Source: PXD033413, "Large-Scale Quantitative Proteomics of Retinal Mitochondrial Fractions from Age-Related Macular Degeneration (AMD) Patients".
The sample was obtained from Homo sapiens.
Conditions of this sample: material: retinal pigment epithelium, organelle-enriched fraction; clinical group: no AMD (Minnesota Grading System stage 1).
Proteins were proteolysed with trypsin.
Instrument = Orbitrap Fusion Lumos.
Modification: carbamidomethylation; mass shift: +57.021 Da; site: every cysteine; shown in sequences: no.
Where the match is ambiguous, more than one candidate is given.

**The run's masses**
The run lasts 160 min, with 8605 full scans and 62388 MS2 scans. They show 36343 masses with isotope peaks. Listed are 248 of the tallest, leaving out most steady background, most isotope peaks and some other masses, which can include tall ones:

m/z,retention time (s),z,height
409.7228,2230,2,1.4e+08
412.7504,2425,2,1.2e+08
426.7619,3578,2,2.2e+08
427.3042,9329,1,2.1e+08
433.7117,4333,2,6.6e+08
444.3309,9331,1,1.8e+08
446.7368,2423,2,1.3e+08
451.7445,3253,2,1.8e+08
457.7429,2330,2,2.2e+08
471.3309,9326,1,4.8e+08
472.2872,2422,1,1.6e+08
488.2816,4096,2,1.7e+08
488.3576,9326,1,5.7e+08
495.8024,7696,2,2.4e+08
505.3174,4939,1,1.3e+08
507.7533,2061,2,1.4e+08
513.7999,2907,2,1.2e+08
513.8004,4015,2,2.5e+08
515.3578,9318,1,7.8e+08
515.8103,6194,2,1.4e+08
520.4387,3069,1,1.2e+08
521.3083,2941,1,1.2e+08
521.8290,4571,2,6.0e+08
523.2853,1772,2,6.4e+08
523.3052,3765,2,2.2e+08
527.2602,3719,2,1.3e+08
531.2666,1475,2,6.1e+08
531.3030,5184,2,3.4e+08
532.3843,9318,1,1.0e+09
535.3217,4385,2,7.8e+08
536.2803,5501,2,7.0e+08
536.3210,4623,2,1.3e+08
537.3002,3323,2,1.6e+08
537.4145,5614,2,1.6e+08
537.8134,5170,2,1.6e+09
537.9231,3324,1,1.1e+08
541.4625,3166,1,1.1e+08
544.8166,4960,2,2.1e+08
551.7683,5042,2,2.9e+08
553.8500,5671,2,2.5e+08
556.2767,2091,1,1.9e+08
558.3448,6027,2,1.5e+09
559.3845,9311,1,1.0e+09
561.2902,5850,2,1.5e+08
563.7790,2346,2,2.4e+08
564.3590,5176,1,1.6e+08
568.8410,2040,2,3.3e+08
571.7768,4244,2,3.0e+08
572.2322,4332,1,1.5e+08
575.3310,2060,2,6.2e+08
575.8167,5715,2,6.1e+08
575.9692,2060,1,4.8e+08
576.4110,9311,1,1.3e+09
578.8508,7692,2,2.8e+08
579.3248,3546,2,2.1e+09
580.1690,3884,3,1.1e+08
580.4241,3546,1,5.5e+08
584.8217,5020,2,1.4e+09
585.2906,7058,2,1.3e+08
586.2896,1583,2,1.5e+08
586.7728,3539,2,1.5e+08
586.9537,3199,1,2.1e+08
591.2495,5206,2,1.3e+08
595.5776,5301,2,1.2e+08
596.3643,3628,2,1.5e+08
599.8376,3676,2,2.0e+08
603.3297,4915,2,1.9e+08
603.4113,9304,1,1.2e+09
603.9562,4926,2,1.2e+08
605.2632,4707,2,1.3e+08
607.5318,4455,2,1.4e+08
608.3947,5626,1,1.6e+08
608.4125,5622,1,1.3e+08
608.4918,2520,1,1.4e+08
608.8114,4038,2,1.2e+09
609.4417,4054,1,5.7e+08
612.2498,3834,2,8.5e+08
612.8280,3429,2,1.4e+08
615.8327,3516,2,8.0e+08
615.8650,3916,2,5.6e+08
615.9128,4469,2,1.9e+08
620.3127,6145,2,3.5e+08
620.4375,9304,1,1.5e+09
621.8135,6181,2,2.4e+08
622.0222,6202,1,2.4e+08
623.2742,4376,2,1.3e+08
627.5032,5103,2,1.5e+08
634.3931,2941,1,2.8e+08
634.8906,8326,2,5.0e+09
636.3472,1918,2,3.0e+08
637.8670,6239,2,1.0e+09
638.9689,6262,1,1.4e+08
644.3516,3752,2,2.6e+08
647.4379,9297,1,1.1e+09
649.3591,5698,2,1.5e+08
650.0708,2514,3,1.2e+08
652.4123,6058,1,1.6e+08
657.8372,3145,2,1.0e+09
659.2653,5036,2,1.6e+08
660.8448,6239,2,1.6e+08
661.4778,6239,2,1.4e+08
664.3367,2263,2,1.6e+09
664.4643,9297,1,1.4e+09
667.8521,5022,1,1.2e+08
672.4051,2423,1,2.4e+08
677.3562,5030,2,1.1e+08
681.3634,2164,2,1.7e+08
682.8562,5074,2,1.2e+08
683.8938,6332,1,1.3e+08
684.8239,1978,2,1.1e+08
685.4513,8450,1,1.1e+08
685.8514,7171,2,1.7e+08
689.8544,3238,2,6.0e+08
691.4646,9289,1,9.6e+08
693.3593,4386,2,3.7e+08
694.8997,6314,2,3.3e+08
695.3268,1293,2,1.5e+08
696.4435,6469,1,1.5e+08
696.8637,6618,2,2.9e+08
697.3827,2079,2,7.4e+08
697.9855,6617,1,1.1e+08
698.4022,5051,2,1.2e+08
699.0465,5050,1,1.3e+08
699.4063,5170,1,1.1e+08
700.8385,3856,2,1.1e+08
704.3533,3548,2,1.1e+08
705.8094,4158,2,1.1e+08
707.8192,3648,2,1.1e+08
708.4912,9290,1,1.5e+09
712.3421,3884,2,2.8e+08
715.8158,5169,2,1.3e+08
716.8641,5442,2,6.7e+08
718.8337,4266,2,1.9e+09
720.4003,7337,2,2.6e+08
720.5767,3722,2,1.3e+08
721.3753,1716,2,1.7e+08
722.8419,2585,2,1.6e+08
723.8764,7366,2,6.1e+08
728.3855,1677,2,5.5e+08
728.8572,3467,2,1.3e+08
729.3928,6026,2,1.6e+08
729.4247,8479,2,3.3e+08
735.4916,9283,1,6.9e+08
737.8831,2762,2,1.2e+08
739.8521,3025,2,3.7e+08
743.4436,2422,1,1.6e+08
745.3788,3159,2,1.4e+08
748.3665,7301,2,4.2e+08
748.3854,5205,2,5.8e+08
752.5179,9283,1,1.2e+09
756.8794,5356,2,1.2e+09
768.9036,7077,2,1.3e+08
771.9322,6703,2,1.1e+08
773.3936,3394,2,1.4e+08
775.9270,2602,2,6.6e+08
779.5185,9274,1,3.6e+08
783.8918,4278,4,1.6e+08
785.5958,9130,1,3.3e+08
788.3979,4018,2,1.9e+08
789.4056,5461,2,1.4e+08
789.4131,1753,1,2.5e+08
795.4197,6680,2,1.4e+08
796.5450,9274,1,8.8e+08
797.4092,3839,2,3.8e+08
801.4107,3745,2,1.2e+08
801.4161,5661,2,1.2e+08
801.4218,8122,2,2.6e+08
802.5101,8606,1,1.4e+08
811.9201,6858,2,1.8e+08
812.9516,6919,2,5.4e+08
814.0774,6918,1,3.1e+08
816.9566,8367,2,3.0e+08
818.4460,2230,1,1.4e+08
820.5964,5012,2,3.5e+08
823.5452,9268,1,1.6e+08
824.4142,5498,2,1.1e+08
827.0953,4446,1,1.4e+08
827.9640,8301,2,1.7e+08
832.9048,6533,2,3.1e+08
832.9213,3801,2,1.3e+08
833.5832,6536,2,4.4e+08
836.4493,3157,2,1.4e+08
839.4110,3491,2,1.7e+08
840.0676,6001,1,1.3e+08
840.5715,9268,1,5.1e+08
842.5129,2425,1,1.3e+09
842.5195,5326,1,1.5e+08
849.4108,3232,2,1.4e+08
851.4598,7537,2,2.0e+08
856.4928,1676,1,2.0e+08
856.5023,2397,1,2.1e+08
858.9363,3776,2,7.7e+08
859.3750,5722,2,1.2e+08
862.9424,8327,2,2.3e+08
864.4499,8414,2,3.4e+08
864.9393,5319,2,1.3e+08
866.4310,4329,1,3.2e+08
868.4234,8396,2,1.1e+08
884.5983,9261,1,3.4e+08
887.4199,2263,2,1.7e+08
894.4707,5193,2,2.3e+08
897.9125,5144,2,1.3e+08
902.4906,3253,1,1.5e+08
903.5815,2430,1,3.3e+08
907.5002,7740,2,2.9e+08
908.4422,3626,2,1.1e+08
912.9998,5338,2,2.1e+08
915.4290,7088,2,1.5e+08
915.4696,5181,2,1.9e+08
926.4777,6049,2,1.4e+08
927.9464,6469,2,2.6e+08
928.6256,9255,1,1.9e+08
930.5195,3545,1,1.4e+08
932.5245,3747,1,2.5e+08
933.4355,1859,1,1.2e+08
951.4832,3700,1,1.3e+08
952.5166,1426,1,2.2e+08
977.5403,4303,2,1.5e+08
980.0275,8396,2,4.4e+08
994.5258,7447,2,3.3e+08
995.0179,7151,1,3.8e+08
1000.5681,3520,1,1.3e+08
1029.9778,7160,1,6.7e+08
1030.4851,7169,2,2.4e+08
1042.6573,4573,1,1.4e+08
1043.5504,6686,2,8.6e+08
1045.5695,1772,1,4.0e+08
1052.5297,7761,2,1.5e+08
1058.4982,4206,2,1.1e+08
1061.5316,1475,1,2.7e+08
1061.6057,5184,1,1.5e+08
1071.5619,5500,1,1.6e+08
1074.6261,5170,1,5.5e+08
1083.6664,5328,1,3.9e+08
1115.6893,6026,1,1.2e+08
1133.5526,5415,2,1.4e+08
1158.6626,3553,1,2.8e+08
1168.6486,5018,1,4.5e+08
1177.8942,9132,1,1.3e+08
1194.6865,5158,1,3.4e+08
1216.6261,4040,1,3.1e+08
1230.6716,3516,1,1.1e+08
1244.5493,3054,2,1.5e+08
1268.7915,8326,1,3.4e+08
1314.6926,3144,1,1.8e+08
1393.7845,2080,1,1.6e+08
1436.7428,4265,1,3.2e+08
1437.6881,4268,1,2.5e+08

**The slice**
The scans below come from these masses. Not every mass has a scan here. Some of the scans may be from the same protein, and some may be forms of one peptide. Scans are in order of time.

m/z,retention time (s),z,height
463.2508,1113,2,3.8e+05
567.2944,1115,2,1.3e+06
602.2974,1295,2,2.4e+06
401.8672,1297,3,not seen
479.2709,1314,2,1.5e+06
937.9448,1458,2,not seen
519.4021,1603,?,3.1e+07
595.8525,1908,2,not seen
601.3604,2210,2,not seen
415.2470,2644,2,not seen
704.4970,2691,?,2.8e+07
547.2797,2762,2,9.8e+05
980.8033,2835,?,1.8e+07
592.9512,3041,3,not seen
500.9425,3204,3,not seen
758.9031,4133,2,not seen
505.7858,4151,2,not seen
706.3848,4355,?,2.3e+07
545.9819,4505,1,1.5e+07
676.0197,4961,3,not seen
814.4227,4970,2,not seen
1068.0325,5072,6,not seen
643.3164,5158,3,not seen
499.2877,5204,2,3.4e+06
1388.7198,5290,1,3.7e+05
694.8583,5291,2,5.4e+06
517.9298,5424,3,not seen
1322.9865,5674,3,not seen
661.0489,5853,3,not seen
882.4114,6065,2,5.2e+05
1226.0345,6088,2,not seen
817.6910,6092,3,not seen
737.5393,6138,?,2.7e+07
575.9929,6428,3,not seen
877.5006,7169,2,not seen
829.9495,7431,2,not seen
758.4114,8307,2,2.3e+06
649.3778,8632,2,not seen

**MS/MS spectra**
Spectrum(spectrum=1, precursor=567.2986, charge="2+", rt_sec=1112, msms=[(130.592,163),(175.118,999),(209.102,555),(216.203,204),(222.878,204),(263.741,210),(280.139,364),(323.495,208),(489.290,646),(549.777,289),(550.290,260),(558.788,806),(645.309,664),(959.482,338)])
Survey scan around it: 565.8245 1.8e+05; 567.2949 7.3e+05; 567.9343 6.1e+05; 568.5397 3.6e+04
Assigned peaks: 175.118 is y1, 489.290 is y4, 209.102 is b2, 280.139 is b3, 645.309 is b6, 959.482 is b9, 558.788 is precursor-NH3++
ID: AHAHLDTGRR [0.90]

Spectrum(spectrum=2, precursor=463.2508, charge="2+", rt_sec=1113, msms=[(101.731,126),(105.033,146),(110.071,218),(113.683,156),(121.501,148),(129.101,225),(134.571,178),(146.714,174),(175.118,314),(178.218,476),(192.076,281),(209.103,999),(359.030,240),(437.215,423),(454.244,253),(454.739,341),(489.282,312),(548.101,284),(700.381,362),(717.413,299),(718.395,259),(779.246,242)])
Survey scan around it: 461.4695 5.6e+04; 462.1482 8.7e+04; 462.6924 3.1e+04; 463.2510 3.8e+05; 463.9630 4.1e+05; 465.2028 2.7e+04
Assigned peaks: 175.118 is y1, 489.282 is y4, 717.413 is y6, 209.103 is b2, 437.215 is b4, 700.381 is y6-NH3, 454.244 is precursor-H2O++, 454.739 is precursor-NH3++, 110.071 is H immonium
ID: AHLDTGRR [0.35]

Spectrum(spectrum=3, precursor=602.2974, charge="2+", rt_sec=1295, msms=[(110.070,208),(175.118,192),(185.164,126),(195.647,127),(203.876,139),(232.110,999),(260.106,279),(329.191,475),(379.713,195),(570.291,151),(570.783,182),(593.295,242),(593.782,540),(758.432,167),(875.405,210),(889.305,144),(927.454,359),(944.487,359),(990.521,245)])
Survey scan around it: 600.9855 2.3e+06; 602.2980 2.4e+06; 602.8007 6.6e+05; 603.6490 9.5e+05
Assigned peaks: 175.118 is y1, 329.191 is y3, 758.432 is y7, 379.713 is y7++, 944.487 is y9, 260.106 is b2, 875.405 is b8, 927.454 is y9-NH3, 232.110 is a2, 593.295 is precursor-H2O++, 593.782 is precursor-NH3++
ID: CVGETATRPGR [0.90]

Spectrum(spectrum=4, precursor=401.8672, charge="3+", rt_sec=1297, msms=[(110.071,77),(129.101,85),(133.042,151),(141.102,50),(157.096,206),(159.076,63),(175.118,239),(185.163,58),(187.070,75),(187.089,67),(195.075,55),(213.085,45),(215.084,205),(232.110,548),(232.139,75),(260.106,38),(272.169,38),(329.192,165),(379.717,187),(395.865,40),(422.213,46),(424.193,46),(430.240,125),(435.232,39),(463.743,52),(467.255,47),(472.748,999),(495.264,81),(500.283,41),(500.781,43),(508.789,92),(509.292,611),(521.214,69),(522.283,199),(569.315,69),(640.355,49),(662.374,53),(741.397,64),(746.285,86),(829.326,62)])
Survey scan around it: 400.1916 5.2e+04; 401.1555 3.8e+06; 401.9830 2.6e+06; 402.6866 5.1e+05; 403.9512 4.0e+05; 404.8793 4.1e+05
The same neutral mass as scan 3, at another charge and at about the same time. Shared peaks include that scan's b2, y1, y3 and y7++.
Assigned peaks: 175.118 is y1, 232.139 is y2, 329.192 is y3, 379.717 is y7++, 472.748 is y9++, 522.283 is y10++, 260.106 is b2, 569.315 is y5-NH3, 640.355 is y6-NH3, 741.397 is y7-NH3, 435.232 is y8-H2O++, 463.743 is y9-H2O++, 133.042 is a1, 232.110 is a2, 395.865 is precursor-H2O+++, 129.101 is internal VG-CO, 157.096 is internal VG, 159.076 is internal GE-CO, 187.070 is internal GE, 430.240 is internal TATR
ID: CVGETATRPGR [0.99]

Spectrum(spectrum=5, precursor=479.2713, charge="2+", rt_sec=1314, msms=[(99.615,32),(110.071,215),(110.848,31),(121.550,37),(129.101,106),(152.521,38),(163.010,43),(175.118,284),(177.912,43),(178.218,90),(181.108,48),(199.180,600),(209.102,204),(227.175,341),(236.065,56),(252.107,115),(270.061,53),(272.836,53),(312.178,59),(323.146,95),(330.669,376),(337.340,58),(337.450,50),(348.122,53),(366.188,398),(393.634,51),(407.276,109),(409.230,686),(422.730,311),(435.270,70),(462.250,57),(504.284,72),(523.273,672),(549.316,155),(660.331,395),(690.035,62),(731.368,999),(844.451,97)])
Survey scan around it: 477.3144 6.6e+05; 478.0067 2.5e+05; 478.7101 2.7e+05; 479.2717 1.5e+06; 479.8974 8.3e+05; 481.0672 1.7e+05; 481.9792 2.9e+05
Assigned peaks: 175.118 is y1, 312.178 is y2, 409.230 is y3, 523.273 is y4, 660.331 is y5, 330.669 is y5++, 731.368 is y6, 366.188 is y6++, 844.451 is y7, 422.730 is y7++, 227.175 is b2, 435.270 is b4, 549.316 is b5, 199.180 is a2, 407.276 is a4, 181.108 is internal AH-CO, 209.102 is internal AH, 252.107 is internal HN, 323.146 is internal AHN, 110.071 is H immonium
ID: LLAHNPHR [0.99]

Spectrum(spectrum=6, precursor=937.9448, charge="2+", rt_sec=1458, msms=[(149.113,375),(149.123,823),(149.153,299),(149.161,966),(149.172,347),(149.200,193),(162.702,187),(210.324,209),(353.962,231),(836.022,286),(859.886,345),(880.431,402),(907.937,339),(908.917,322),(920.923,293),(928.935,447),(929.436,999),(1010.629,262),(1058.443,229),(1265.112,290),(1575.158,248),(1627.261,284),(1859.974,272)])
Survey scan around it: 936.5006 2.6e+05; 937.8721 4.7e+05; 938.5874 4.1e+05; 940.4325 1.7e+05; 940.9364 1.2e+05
Assigned peaks: -
ID: no reliable match

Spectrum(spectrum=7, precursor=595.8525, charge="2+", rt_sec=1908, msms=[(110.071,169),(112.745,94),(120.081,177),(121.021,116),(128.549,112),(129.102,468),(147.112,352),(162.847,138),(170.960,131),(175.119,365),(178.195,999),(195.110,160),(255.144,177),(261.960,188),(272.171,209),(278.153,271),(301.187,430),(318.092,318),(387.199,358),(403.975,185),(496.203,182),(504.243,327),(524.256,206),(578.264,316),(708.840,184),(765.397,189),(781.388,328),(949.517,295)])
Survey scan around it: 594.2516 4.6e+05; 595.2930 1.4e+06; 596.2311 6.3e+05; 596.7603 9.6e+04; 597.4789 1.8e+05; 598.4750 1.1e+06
Assigned peaks: 175.119 is y1, 387.199 is y3, 524.256 is y4, 765.397 is y6, 949.517 is y8, 110.071 is H immonium
ID: KLALQLHPDR [0.99]

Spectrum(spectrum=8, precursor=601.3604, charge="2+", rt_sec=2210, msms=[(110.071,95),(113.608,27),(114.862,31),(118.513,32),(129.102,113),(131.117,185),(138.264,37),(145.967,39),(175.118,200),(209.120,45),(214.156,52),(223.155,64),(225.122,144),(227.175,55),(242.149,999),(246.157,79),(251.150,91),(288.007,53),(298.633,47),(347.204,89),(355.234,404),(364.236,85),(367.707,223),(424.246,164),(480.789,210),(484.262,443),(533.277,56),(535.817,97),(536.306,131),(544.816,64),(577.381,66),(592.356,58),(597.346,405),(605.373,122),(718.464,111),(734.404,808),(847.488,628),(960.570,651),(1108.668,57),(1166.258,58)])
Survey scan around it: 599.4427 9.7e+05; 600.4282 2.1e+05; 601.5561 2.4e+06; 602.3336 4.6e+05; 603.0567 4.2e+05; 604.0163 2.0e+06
Assigned peaks: 175.118 is y1, 246.157 is y2, 347.204 is y3, 484.262 is y4, 597.346 is y5, 734.404 is y6, 367.707 is y6++, 847.488 is y7, 424.246 is y7++, 960.570 is y8, 480.789 is y8++, 544.816 is y9++, 242.149 is b2, 355.234 is b3, 605.373 is b5, 718.464 is b6, 535.817 is y9-H2O++, 536.306 is y9-NH3++, 225.122 is b2-NH3, 214.156 is a2, 577.381 is a5, 592.356 is precursor-H2O++, 223.155 is internal LH-CO, 227.175 is internal IL, 251.150 is internal LH, 364.236 is internal ILH, 110.071 is H immonium
ID: LQILHIHTAR [0.99]

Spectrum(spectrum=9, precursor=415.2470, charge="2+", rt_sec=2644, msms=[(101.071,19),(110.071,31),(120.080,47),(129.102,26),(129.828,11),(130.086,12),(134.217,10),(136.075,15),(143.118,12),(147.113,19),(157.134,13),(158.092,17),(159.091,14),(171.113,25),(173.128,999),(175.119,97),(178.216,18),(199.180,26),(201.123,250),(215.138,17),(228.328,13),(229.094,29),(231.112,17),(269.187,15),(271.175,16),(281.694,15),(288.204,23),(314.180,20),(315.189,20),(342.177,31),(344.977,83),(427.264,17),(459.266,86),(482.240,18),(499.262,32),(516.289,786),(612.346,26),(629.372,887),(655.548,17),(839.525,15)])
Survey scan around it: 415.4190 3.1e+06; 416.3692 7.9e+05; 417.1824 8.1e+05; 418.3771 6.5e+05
Assigned peaks: 175.119 is y1, 288.204 is y2, 459.266 is y4, 516.289 is y5, 629.372 is y6, 315.189 is y6++, 201.123 is b2, 158.092 is y1-NH3, 271.175 is y2-NH3, 499.262 is y5-NH3, 612.346 is y6-NH3, 173.128 is a2, 143.118 is internal LG-CO, 171.113 is internal LG, 229.094 is internal GGN, 342.177 is internal LGGN
ID: SLLGGNIR [0.99]

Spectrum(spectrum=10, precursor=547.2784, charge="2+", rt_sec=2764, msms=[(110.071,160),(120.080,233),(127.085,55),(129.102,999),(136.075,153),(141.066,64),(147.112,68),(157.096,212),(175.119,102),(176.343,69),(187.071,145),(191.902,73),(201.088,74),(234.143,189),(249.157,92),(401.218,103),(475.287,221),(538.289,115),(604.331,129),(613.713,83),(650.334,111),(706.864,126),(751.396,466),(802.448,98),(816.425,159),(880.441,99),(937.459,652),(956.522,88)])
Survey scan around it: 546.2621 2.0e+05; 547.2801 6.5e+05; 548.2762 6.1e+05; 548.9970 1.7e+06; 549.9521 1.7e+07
Assigned peaks: 147.112 is y1, 234.143 is y2, 475.287 is y5, 604.331 is y6, 751.396 is y7, 880.441 is y8, 937.459 is y9, 157.096 is b2, 129.102 is a2, 187.071 is internal GE, 201.088 is internal EA, 120.080 is F immonium
ID: GVGEFEAGISK [0.99]

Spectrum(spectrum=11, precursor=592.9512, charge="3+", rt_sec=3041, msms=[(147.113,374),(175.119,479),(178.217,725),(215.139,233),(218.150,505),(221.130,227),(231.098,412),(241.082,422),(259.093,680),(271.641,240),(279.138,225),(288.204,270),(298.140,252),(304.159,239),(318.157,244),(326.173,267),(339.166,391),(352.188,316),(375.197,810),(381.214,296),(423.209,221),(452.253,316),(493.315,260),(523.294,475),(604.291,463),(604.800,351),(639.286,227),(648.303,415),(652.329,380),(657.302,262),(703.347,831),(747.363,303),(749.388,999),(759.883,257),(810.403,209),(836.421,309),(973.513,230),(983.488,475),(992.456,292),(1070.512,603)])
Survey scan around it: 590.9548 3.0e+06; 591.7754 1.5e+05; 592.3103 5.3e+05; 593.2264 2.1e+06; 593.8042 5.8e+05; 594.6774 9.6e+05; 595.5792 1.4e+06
Assigned peaks: 147.113 is y1, 218.150 is y2, 381.214 is y3, 452.253 is y4, 523.294 is y5, 652.329 is y6, 749.388 is y7, 375.197 is y7++, 836.421 is y8, 983.488 is y9, 1070.512 is y10, 604.291 is y11++, 703.347 is y13++, 759.883 is y14++, 259.093 is b2, 318.157 is y6-NH3++, 241.082 is b2-H2O, 231.098 is a2, 298.140 is internal PEA, 657.302 is internal PTHSFS
ID: EEIPTHSFSPEAAYAK [0.99]

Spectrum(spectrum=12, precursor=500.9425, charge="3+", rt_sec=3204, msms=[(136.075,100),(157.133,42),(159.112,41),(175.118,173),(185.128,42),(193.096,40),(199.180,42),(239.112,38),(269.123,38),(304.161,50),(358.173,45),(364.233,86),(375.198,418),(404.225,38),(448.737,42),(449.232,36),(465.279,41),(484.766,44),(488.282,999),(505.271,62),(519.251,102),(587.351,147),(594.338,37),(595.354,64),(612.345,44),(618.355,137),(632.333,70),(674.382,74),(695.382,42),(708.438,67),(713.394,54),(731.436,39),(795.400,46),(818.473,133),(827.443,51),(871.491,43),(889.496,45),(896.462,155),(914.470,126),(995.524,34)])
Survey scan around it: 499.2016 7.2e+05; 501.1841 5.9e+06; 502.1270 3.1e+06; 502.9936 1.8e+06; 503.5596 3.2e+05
Assigned peaks: -
ID: no reliable match
Some peaks fit a peptide that may have been co-isolated: LERPVIYIDQTR [z=3] - 175.118 is y1, 404.225 is y3, 519.251 is y4, 595.354 is b5, 632.333 is y5, 708.438 is b6, 795.400 is y6

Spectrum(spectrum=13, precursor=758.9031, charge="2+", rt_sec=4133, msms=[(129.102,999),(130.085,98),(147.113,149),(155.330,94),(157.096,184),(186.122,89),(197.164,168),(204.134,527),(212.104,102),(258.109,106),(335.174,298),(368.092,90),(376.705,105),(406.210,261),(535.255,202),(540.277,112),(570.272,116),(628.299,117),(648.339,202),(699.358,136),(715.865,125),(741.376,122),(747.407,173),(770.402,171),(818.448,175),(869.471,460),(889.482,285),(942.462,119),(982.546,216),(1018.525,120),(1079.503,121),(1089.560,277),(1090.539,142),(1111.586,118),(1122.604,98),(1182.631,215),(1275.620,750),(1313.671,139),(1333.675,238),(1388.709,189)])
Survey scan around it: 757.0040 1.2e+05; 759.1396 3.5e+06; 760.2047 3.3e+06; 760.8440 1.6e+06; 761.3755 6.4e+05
Assigned peaks: 147.113 is y1, 204.134 is y2, 335.174 is y3, 406.210 is y4, 535.255 is y5, 648.339 is y6, 747.407 is y7, 818.448 is y8, 889.482 is y9, 1018.525 is y10, 1089.560 is y11, 1275.620 is y13, 1388.709 is y14, 699.358 is b7, 770.402 is b8, 869.471 is b9, 982.546 is b10, 1111.586 is b11, 1182.631 is b12, 1313.671 is b13, 129.102 is y1-H2O, 130.085 is y1-NH3, 186.122 is y2-H2O, 376.705 is b8-H2O++, 258.109 is internal GEA
ID: KIGEAEAAVIEAMGK [0.99]

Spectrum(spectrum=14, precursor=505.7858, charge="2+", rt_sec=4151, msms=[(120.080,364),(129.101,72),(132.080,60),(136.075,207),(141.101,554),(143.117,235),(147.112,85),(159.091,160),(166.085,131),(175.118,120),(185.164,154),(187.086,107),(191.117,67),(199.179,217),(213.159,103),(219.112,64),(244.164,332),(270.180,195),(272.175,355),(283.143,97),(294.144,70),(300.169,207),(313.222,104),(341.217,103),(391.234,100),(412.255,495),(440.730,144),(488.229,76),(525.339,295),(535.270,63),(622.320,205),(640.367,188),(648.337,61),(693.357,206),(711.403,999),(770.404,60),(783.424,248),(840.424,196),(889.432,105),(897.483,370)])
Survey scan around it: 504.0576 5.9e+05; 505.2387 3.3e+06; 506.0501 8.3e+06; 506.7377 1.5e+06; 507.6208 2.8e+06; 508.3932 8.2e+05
Assigned peaks: 147.112 is y1, 244.164 is y2, 412.255 is y4, 525.339 is y5, 640.367 is y6, 711.403 is y7, 897.483 is y8, 300.169 is b2, 129.101 is y1-H2O, 440.730 is y8-NH3++, 272.175 is a2, 159.091 is W immonium
ID: IWADIPAPK [0.99]

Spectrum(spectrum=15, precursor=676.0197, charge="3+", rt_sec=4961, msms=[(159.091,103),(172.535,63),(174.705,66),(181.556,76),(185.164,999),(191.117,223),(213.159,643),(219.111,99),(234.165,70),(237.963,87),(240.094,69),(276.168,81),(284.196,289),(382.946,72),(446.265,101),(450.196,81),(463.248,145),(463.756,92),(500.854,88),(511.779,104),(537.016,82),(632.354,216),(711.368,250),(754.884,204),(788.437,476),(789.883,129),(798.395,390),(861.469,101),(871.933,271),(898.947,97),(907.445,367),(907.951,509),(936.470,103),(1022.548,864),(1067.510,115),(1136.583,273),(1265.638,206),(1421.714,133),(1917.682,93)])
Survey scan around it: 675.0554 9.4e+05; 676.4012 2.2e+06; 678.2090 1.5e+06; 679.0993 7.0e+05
Assigned peaks: 276.168 is y2, 446.265 is y4, 632.354 is y5, 788.437 is y7, 463.248 is y8++, 1022.548 is y9, 511.779 is y9++, 1136.583 is y10, 1265.638 is y11, 1421.714 is y13, 711.368 is y13++, 754.884 is y14++, 798.395 is y15++, 871.933 is y16++, 907.445 is y17++, 213.159 is b2, 284.196 is b3, 789.883 is y15-NH3++, 898.947 is y17-NH3++, 185.164 is a2, 191.117 is internal AF-CO, 219.111 is internal AF, 159.091 is W immonium, 907.951 is y17++ 13C
ID: LVAFSSGVENPHGVWAVTR [0.99]

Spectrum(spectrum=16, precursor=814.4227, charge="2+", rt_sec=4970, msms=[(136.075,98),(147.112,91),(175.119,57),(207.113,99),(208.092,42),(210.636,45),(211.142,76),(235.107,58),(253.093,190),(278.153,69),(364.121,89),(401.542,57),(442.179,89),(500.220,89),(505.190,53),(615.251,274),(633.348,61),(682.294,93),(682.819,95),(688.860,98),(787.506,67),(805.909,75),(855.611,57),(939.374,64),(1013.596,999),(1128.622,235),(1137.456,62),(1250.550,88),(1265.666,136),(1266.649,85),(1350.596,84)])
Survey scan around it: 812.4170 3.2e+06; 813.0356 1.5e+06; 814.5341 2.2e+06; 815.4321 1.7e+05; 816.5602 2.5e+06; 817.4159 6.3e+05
Assigned peaks: 175.119 is y1, 787.506 is y7, 1013.596 is y9, 1128.622 is y10, 633.348 is y11++, 235.107 is b2, 500.220 is b4, 615.251 is b5, 688.860 is y12-NH3++, 207.113 is a2, 805.909 is precursor-NH3++, 253.093 is internal HD
ID: SFQHDPETSVLVLR [0.90]

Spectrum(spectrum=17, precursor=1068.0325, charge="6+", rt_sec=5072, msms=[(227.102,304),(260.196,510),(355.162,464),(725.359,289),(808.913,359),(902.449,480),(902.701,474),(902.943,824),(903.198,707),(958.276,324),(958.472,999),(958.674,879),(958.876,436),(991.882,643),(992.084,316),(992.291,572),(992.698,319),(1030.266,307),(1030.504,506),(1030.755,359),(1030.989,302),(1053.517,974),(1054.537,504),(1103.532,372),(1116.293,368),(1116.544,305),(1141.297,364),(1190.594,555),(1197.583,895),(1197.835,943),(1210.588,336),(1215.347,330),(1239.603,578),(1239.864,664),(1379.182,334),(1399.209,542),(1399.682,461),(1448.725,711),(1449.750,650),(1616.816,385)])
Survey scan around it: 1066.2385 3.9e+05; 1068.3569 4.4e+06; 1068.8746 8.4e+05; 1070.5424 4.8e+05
Assigned peaks: -
ID: unknown

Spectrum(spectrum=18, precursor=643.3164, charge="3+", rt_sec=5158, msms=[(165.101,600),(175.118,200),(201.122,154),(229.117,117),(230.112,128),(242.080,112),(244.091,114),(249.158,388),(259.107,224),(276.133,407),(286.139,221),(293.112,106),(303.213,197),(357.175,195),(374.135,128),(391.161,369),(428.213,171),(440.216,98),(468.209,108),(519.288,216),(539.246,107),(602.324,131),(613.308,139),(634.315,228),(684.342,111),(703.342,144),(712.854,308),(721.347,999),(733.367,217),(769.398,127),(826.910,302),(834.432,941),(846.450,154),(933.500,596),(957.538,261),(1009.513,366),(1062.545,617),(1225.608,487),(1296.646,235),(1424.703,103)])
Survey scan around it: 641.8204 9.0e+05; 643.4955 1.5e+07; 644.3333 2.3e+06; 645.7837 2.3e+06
Assigned peaks: 175.118 is y1, 303.213 is y2, 519.288 is y4, 634.315 is y5, 721.347 is y6, 834.432 is y7, 933.500 is y8, 1062.545 is y9, 1225.608 is y10, 613.308 is y10++, 1296.646 is y11, 684.342 is y12++, 1424.703 is y13, 712.854 is y13++, 769.398 is y14++, 826.910 is y15++, 276.133 is b2, 391.161 is b3, 703.342 is b7, 259.107 is b2-NH3, 374.135 is b3-NH3, 201.122 is internal LS, 229.117 is internal DL, 244.091 is internal QD, 286.139 is internal DLG, 293.112 is internal YE, 357.175 is internal QDL
ID: FQDLGAAYEVLSDSEKR [0.99]

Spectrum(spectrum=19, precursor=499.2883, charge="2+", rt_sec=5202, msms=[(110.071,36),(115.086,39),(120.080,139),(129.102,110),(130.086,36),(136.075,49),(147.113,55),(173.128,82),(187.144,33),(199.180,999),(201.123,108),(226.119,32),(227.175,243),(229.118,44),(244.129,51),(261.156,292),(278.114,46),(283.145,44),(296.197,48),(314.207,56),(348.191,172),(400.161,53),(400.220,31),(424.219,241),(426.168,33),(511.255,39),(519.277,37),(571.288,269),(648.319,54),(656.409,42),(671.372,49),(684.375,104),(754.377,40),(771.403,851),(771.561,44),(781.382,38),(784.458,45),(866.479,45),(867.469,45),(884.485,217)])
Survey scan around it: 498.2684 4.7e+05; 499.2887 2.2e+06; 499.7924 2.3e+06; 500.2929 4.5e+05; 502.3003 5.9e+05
Assigned peaks: 147.113 is y1, 261.156 is y2, 424.219 is y3, 571.288 is y4, 684.375 is y5, 771.403 is y6, 884.485 is y7, 227.175 is b2, 314.207 is b3, 129.102 is y1-H2O, 130.086 is y1-NH3, 244.129 is y2-NH3, 754.377 is y6-NH3, 866.479 is y7-H2O, 296.197 is b3-H2O, 199.180 is a2, 173.128 is internal LS-CO, 201.123 is internal LS, 278.114 is internal YN, 348.191 is internal SLF, 511.255 is internal SLFY, 120.080 is F immonium, 136.075 is Y immonium
ID: LLSLFYNK [0.99]

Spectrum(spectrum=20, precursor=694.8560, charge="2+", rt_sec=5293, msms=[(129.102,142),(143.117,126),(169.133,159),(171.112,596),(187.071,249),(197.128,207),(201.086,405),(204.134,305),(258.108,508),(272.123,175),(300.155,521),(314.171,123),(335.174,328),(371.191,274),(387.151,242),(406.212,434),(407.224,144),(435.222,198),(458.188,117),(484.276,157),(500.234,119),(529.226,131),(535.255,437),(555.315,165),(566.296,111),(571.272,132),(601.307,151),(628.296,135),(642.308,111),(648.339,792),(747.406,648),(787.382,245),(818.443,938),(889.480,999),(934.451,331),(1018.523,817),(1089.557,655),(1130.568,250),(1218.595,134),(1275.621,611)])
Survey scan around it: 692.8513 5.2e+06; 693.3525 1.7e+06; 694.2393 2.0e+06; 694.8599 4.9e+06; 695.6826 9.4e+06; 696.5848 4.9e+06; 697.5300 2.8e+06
Relative to scan 13, the neutral mass is about 128.09 Da lighter. The peaks in common include scan 13's y5, y6, y7, y8, y9, y10, y11 and y13. Moved by the same mass: that scan's b7 to 571.272 (b6 here), b8 to 642.308 (b7 here).
Assigned peaks: 204.134 is y2, 335.174 is y3, 406.212 is y4, 535.255 is y5, 648.339 is y6, 747.406 is y7, 818.443 is y8, 889.480 is y9, 1018.523 is y10, 1089.557 is y11, 1218.595 is y12, 1275.621 is y13, 171.112 is b2, 300.155 is b3, 371.191 is b4, 500.234 is b5, 571.272 is b6, 642.308 is b7, 129.102 is y1-H2O, 143.117 is a2, 187.071 is internal GE, 201.086 is internal EA, 258.108 is internal GEA, 272.123 is internal AEA, 314.171 is internal IEA, 387.151 is internal GEAE
ID: IGEAEAAVIEAMGK [0.99]

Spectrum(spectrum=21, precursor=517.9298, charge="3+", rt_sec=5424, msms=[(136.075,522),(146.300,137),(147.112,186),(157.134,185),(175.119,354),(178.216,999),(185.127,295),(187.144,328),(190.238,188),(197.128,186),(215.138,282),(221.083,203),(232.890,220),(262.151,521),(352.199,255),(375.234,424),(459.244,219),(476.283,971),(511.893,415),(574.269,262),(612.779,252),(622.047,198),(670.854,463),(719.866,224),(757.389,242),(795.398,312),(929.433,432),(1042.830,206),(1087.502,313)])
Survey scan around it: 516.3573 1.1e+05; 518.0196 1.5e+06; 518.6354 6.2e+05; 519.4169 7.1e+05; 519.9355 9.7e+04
Assigned peaks: 175.119 is y1, 262.151 is y2, 375.234 is y3, 476.283 is y4, 795.398 is y7, 1087.502 is y9, 612.779 is y10++, 215.138 is b2, 757.389 is b6, 929.433 is b8, 197.128 is b2-H2O, 187.144 is a2, 352.199 is internal TIH, 136.075 is Y immonium
ID: LTIHYEN(deam)GFTISR [0.95]

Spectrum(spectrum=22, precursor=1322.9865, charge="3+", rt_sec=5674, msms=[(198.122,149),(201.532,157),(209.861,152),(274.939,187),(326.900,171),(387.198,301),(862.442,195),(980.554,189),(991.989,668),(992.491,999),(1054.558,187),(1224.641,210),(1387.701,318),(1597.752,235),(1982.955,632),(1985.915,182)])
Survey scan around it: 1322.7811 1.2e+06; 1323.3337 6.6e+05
Assigned peaks: 1224.641 is y11, 1982.955 is y17, 991.989 is y17++, 992.491 is b19++
ID: GVPVPTAKWTTDGSEIKTDEHYTVETDNFSSVLTIK via the M+1 peak [0.50] / GVPVPTAKWTTDGSEIKTDEHYTVETDN(deam)FSSVLTIK [0.10]

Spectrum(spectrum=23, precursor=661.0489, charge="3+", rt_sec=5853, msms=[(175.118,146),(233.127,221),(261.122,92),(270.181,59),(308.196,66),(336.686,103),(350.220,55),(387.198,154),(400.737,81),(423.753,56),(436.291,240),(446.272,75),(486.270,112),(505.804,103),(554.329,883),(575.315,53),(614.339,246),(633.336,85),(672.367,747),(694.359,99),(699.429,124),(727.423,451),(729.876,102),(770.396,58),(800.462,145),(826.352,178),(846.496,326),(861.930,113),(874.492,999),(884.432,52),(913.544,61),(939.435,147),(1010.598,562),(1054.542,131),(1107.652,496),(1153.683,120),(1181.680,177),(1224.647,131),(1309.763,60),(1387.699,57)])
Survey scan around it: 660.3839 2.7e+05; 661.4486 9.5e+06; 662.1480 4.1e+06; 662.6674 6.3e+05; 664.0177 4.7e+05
Assigned peaks: 175.118 is y1, 446.272 is y4, 575.315 is y5, 672.367 is y6, 336.686 is y6++, 800.462 is y7, 400.737 is y7++, 913.544 is y8, 1010.598 is y9, 505.804 is y9++, 1107.652 is y10, 554.329 is y10++, 614.339 is b5, 727.423 is b6, 874.492 is b7, 1181.680 is b10, 699.429 is a6, 846.496 is a7, 1153.683 is a10, 308.196 is internal PPL, 436.291 is internal PPLK
ID: VRFPNLFPPLKPETVAR [0.99]

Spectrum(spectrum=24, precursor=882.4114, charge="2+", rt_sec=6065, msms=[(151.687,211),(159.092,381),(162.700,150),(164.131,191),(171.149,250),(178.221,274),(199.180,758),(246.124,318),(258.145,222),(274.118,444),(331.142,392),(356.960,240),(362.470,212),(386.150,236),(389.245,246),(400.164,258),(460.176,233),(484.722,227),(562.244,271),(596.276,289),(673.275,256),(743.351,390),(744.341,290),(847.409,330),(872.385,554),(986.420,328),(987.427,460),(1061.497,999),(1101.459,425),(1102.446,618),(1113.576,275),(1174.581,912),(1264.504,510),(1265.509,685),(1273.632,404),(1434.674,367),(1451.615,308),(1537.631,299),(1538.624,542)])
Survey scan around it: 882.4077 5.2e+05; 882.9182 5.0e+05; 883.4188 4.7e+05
Assigned peaks: 389.245 is y3, 847.409 is y7, 1061.497 is y9, 1174.581 is y10, 1273.632 is y11, 331.142 is b3, 258.145 is y2-H2O
ID: LGCCVIDVDDDILEK [0.90]

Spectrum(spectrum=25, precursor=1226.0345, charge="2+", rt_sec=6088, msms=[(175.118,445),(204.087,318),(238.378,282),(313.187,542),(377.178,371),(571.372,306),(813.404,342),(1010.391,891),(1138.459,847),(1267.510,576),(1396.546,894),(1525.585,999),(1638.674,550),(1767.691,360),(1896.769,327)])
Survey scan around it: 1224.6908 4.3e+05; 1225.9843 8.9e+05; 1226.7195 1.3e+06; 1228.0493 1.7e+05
Assigned peaks: 175.118 is y1, 377.178 is y3, 1010.391 is y9, 1138.459 is y10, 1267.510 is y11, 1396.546 is y12, 1525.585 is y13, 1638.674 is y14, 1767.691 is y15, 1896.769 is y16, 313.187 is b3, 813.404 is b7
ID: IAQLEEELEEEQGNMEAMSDR [0.99]

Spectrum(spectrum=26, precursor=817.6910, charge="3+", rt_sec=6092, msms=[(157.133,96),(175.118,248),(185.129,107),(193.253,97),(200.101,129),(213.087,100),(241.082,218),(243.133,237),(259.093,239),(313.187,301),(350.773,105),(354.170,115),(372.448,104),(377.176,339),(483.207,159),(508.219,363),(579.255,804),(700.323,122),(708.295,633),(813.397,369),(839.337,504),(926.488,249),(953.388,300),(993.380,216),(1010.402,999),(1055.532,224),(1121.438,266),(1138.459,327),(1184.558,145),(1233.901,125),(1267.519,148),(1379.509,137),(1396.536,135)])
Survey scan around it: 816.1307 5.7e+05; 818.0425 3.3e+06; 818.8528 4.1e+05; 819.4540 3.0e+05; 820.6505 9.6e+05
The same neutral mass as scan 25, in a different charge state and at about the same time. Recurring here: that scan's b3, b7, y1, y3, y9, y10, y11 and y12.
Assigned peaks: 175.118 is y1, 377.176 is y3, 508.219 is y4, 579.255 is y5, 708.295 is y6, 839.337 is y7, 953.388 is y8, 1010.402 is y9, 1138.459 is y10, 1267.519 is y11, 1396.536 is y12, 185.129 is b2, 313.187 is b3, 813.397 is b7, 926.488 is b8, 1055.532 is b9, 1184.558 is b10, 993.380 is y9-NH3, 1121.438 is y10-NH3, 1379.509 is y12-NH3, 157.133 is a2, 200.101 is internal AQ, 241.082 is internal EE-H2O, 243.133 is internal LE, 259.093 is internal EE
ID: IAQLEEELEEEQGNMEAMSDR [0.99]

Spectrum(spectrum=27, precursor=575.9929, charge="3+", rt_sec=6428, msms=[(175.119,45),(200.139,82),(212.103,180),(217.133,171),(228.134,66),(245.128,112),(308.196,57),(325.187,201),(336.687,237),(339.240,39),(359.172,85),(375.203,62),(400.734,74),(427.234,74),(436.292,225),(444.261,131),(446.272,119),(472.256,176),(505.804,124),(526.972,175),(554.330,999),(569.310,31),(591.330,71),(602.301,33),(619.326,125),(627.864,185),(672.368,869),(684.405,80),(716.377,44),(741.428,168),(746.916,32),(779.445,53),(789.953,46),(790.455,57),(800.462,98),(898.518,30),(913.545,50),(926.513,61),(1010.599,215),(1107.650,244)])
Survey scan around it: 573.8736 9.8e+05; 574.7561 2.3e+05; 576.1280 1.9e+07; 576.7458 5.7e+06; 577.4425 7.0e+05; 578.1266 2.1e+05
Against scan 23, the neutral mass is about 255.17 Da lighter. Recurring here: that scan's y6++, y7, y7++, y8, y9, y9++, y10 and y10++. Moved by the same mass: that scan's b5 to 359.172 (b3 here), b6 to 472.256 (b4 here), b7 to 619.326 (b5 here), b10 to 926.513 (b8 here).
Assigned peaks: 175.119 is y1, 446.272 is y4, 672.368 is y6, 336.687 is y6++, 800.462 is y7, 400.734 is y7++, 913.545 is y8, 1010.599 is y9, 505.804 is y9++, 1107.650 is y10, 554.330 is y10++, 627.864 is y11++, 684.405 is y12++, 741.428 is y13++, 789.953 is y14++, 526.972 is y14+++, 245.128 is b2, 359.172 is b3, 472.256 is b4, 619.326 is b5, 716.377 is b6, 926.513 is b8, 602.301 is b5-NH3, 217.133 is a2, 444.261 is a4, 591.330 is a5, 898.518 is a8, 200.139 is internal NL-CO, 212.103 is internal PN, 228.134 is internal NL, 308.196 is internal PPL, 325.187 is internal PNL, 339.240 is internal PLK, 375.203 is internal NLF, 436.292 is internal PPLK, 569.310 is internal PNLFP, 790.455 is y14++ 13C
ID: FPNLFPPLKPETVAR [0.99]

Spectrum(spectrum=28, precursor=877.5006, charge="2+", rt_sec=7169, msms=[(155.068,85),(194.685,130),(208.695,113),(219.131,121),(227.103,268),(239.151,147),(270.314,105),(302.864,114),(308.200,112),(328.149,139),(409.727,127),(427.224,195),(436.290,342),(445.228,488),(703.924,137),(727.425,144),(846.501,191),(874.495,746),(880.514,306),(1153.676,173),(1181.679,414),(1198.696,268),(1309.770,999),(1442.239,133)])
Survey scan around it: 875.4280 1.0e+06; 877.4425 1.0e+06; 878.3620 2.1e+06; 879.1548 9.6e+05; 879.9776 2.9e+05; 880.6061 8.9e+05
Against scan 23, the neutral mass is about 227.14 Da lighter. Recurring here: scan 23's b6, b7 and b10. Shifted by that mass: that scan's y4 to 219.131 (y2 here), y6 to 445.228 (y4 here), y10 to 880.514 (y8 here).
Assigned peaks: 219.131 is y2, 445.228 is y4, 880.514 is y8, 727.425 is b6, 874.495 is b7, 1181.679 is b10, 1309.770 is b11, 703.924 is b12++, 427.224 is y4-H2O, 239.151 is b2-NH3, 846.501 is a7, 227.103 is internal PE, 328.149 is internal PET, 436.290 is internal PPLK
ID: VRFPNLFPPLKPETV [0.90]

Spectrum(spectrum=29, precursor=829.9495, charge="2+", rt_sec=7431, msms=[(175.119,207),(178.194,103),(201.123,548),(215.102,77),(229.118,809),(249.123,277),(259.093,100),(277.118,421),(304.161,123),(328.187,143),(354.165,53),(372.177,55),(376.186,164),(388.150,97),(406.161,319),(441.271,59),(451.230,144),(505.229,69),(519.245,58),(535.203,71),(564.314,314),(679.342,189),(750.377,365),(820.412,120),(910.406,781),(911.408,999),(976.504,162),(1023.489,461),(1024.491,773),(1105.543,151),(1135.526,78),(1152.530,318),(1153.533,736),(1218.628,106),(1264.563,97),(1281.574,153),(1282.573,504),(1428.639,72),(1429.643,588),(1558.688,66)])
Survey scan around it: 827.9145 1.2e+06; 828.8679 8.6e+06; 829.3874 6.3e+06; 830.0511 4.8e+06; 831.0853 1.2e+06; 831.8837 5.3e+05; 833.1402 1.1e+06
Assigned peaks: 175.119 is y1, 820.412 is y7, 976.504 is y9, 1105.543 is y10, 1218.628 is y11, 215.102 is b2, 328.187 is b3, 441.271 is b4
ID: DVLLLEGVTLTQDSR [0.90]
Probably co-isolated: VEFEELCADLFER [z=2] - 229.118 is b2, 304.161 is y2, 376.186 is b3, 451.230 is y3, 505.229 is b4, 564.314 is y4, 679.342 is y5, 750.377 is y6, 910.406 is y7, 1023.489 is y8, 1152.530 is y9, 1281.574 is y10, 1428.639 is y11

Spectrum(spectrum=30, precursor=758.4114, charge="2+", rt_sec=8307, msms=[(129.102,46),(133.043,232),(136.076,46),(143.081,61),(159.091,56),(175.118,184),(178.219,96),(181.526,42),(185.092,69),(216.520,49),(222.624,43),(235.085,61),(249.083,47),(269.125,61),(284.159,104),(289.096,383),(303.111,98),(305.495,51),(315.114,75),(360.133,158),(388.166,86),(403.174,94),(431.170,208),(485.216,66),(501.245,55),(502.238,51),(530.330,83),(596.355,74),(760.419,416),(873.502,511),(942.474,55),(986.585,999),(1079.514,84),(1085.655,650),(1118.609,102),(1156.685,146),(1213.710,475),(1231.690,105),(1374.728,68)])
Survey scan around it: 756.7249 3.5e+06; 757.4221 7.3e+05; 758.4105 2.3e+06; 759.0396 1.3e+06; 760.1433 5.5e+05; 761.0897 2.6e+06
Assigned peaks: 175.118 is y1, 530.330 is y4, 760.419 is y6, 873.502 is y7, 986.585 is y8, 1085.655 is y9, 1156.685 is y10, 1213.710 is y11, 143.081 is b2, 303.111 is b3, 360.133 is b4, 431.170 is b5, 403.174 is a5, 289.096 is internal ACG, 388.166 is internal CGAV, 133.043 is C(cam) immonium
ID: AACGAVLLTELLER [0.99]

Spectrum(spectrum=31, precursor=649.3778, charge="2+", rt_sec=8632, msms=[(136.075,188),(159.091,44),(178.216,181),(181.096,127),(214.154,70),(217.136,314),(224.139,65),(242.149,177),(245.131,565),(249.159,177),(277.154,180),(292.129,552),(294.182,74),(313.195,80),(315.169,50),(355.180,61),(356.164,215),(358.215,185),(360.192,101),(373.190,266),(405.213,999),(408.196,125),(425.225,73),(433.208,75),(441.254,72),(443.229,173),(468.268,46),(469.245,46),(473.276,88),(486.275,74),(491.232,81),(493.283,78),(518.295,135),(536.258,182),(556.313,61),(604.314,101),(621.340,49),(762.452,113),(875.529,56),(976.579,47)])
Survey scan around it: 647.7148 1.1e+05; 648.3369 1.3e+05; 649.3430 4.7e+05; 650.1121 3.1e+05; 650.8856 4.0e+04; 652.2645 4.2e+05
Assigned peaks: 277.154 is b2, 405.213 is b3, 518.295 is b4, 762.452 is y7-H2O, 875.529 is y8-H2O, 486.275 is b9-NH3++, 249.159 is a2, 136.075 is Y immonium
ID: IYQLLAKASYK [0.75]

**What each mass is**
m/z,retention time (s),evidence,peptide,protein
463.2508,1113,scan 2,AHLDTGRR (only a guess),"GANAB, if the peptide is right"
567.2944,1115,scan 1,AHAHLDTGRR,GANAB
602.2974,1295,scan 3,CVGETATRPGR,P3H3
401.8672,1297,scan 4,CVGETATRPGR,P3H3
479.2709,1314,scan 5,LLAHNPHR,GANAB
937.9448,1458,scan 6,unknown,-
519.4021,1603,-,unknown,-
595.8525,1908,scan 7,KLALQLHPDR,DNAJB11
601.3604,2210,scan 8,LQILHIHTAR,NSF
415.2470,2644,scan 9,SLLGGNIR,ACSL3
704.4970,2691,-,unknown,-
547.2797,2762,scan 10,GVGEFEAGISK,EEF1A1 (or a close relative)
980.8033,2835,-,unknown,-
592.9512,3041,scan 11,EEIPTHSFSPEAAYAK,TMEM135
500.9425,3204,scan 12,unknown,-
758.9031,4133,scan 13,KIGEAEAAVIEAMGK,FLOT2
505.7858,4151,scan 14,IWADIPAPK,ALDH7A1
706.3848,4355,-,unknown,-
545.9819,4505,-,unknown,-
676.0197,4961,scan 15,LVAFSSGVENPHGVWAVTR,P3H3
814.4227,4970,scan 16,SFQHDPETSVLVLR,GANAB
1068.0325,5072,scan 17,unknown,-
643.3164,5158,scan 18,FQDLGAAYEVLSDSEKR,DNAJB11
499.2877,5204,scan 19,LLSLFYNK,TMEM135
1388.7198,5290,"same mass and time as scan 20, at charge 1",IGEAEAAVIEAMGK,FLOT2
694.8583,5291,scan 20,IGEAEAAVIEAMGK,FLOT2
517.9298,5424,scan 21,LTIHYEN(deam)GFTISR,SNTB2
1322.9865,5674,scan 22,GVPVPTAKWTTDGSEIKTDEHYTVETDNFSSVLTIK via the M+1 peak (only a guess),"TTN, if the peptide is right"
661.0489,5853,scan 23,VRFPNLFPPLKPETVAR,DHRS3
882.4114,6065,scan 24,LGCCVIDVDDDILEK,THNSL1
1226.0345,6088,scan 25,IAQLEEELEEEQGNMEAMSDR,MYH11
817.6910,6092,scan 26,IAQLEEELEEEQGNMEAMSDR,MYH11
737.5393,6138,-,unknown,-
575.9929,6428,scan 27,FPNLFPPLKPETVAR,DHRS3
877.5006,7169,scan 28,VRFPNLFPPLKPETV,DHRS3
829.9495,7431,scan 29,DVLLLEGVTLTQDSR,P3H3
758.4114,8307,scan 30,AACGAVLLTELLER,SLC15A4
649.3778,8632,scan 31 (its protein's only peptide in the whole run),IYQLLAKASYK (uncertain),"NCAPD2, if the peptide is right (rests on one peptide)"

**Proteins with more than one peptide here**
- Scans 1, 5 and 16: 3 peptides of Neutral alpha-glucosidase AB (GANAB, Q14697). These scans cover residues 302-309, 675-684 and 916-929 of its 944 residues. Scan 2 may belong here too.
- Scans 3, 4, 15 and 29: 3 peptides of Prolyl 3-hydroxylase 3 (P3H3, Q8IVL6). These scans cover residues 297-307, 445-459 and 645-663 of its 736 residues.
- Scans 7 and 18: 2 peptides of DnaJ homolog subfamily B member 11 (DNAJB11, Q9UBS4). These scans cover residues 47-56 and 67-83 of its 358 residues.
- Scans 11 and 19: 2 peptides of Transmembrane protein 135 (TMEM135, Q86UB9). These scans cover residues 190-205 and 288-295 of its 458 residues.
- Scans 13 and 20: 2 peptides of Flotillin-2 (FLOT2, Q14254). These scans cover residues 321-335 of its 428 residues.
- Scans 23, 27 and 28: 3 peptides of Short-chain dehydrogenase/reductase 3 (DHRS3, O75911). These scans cover residues 232-248 of its 302 residues.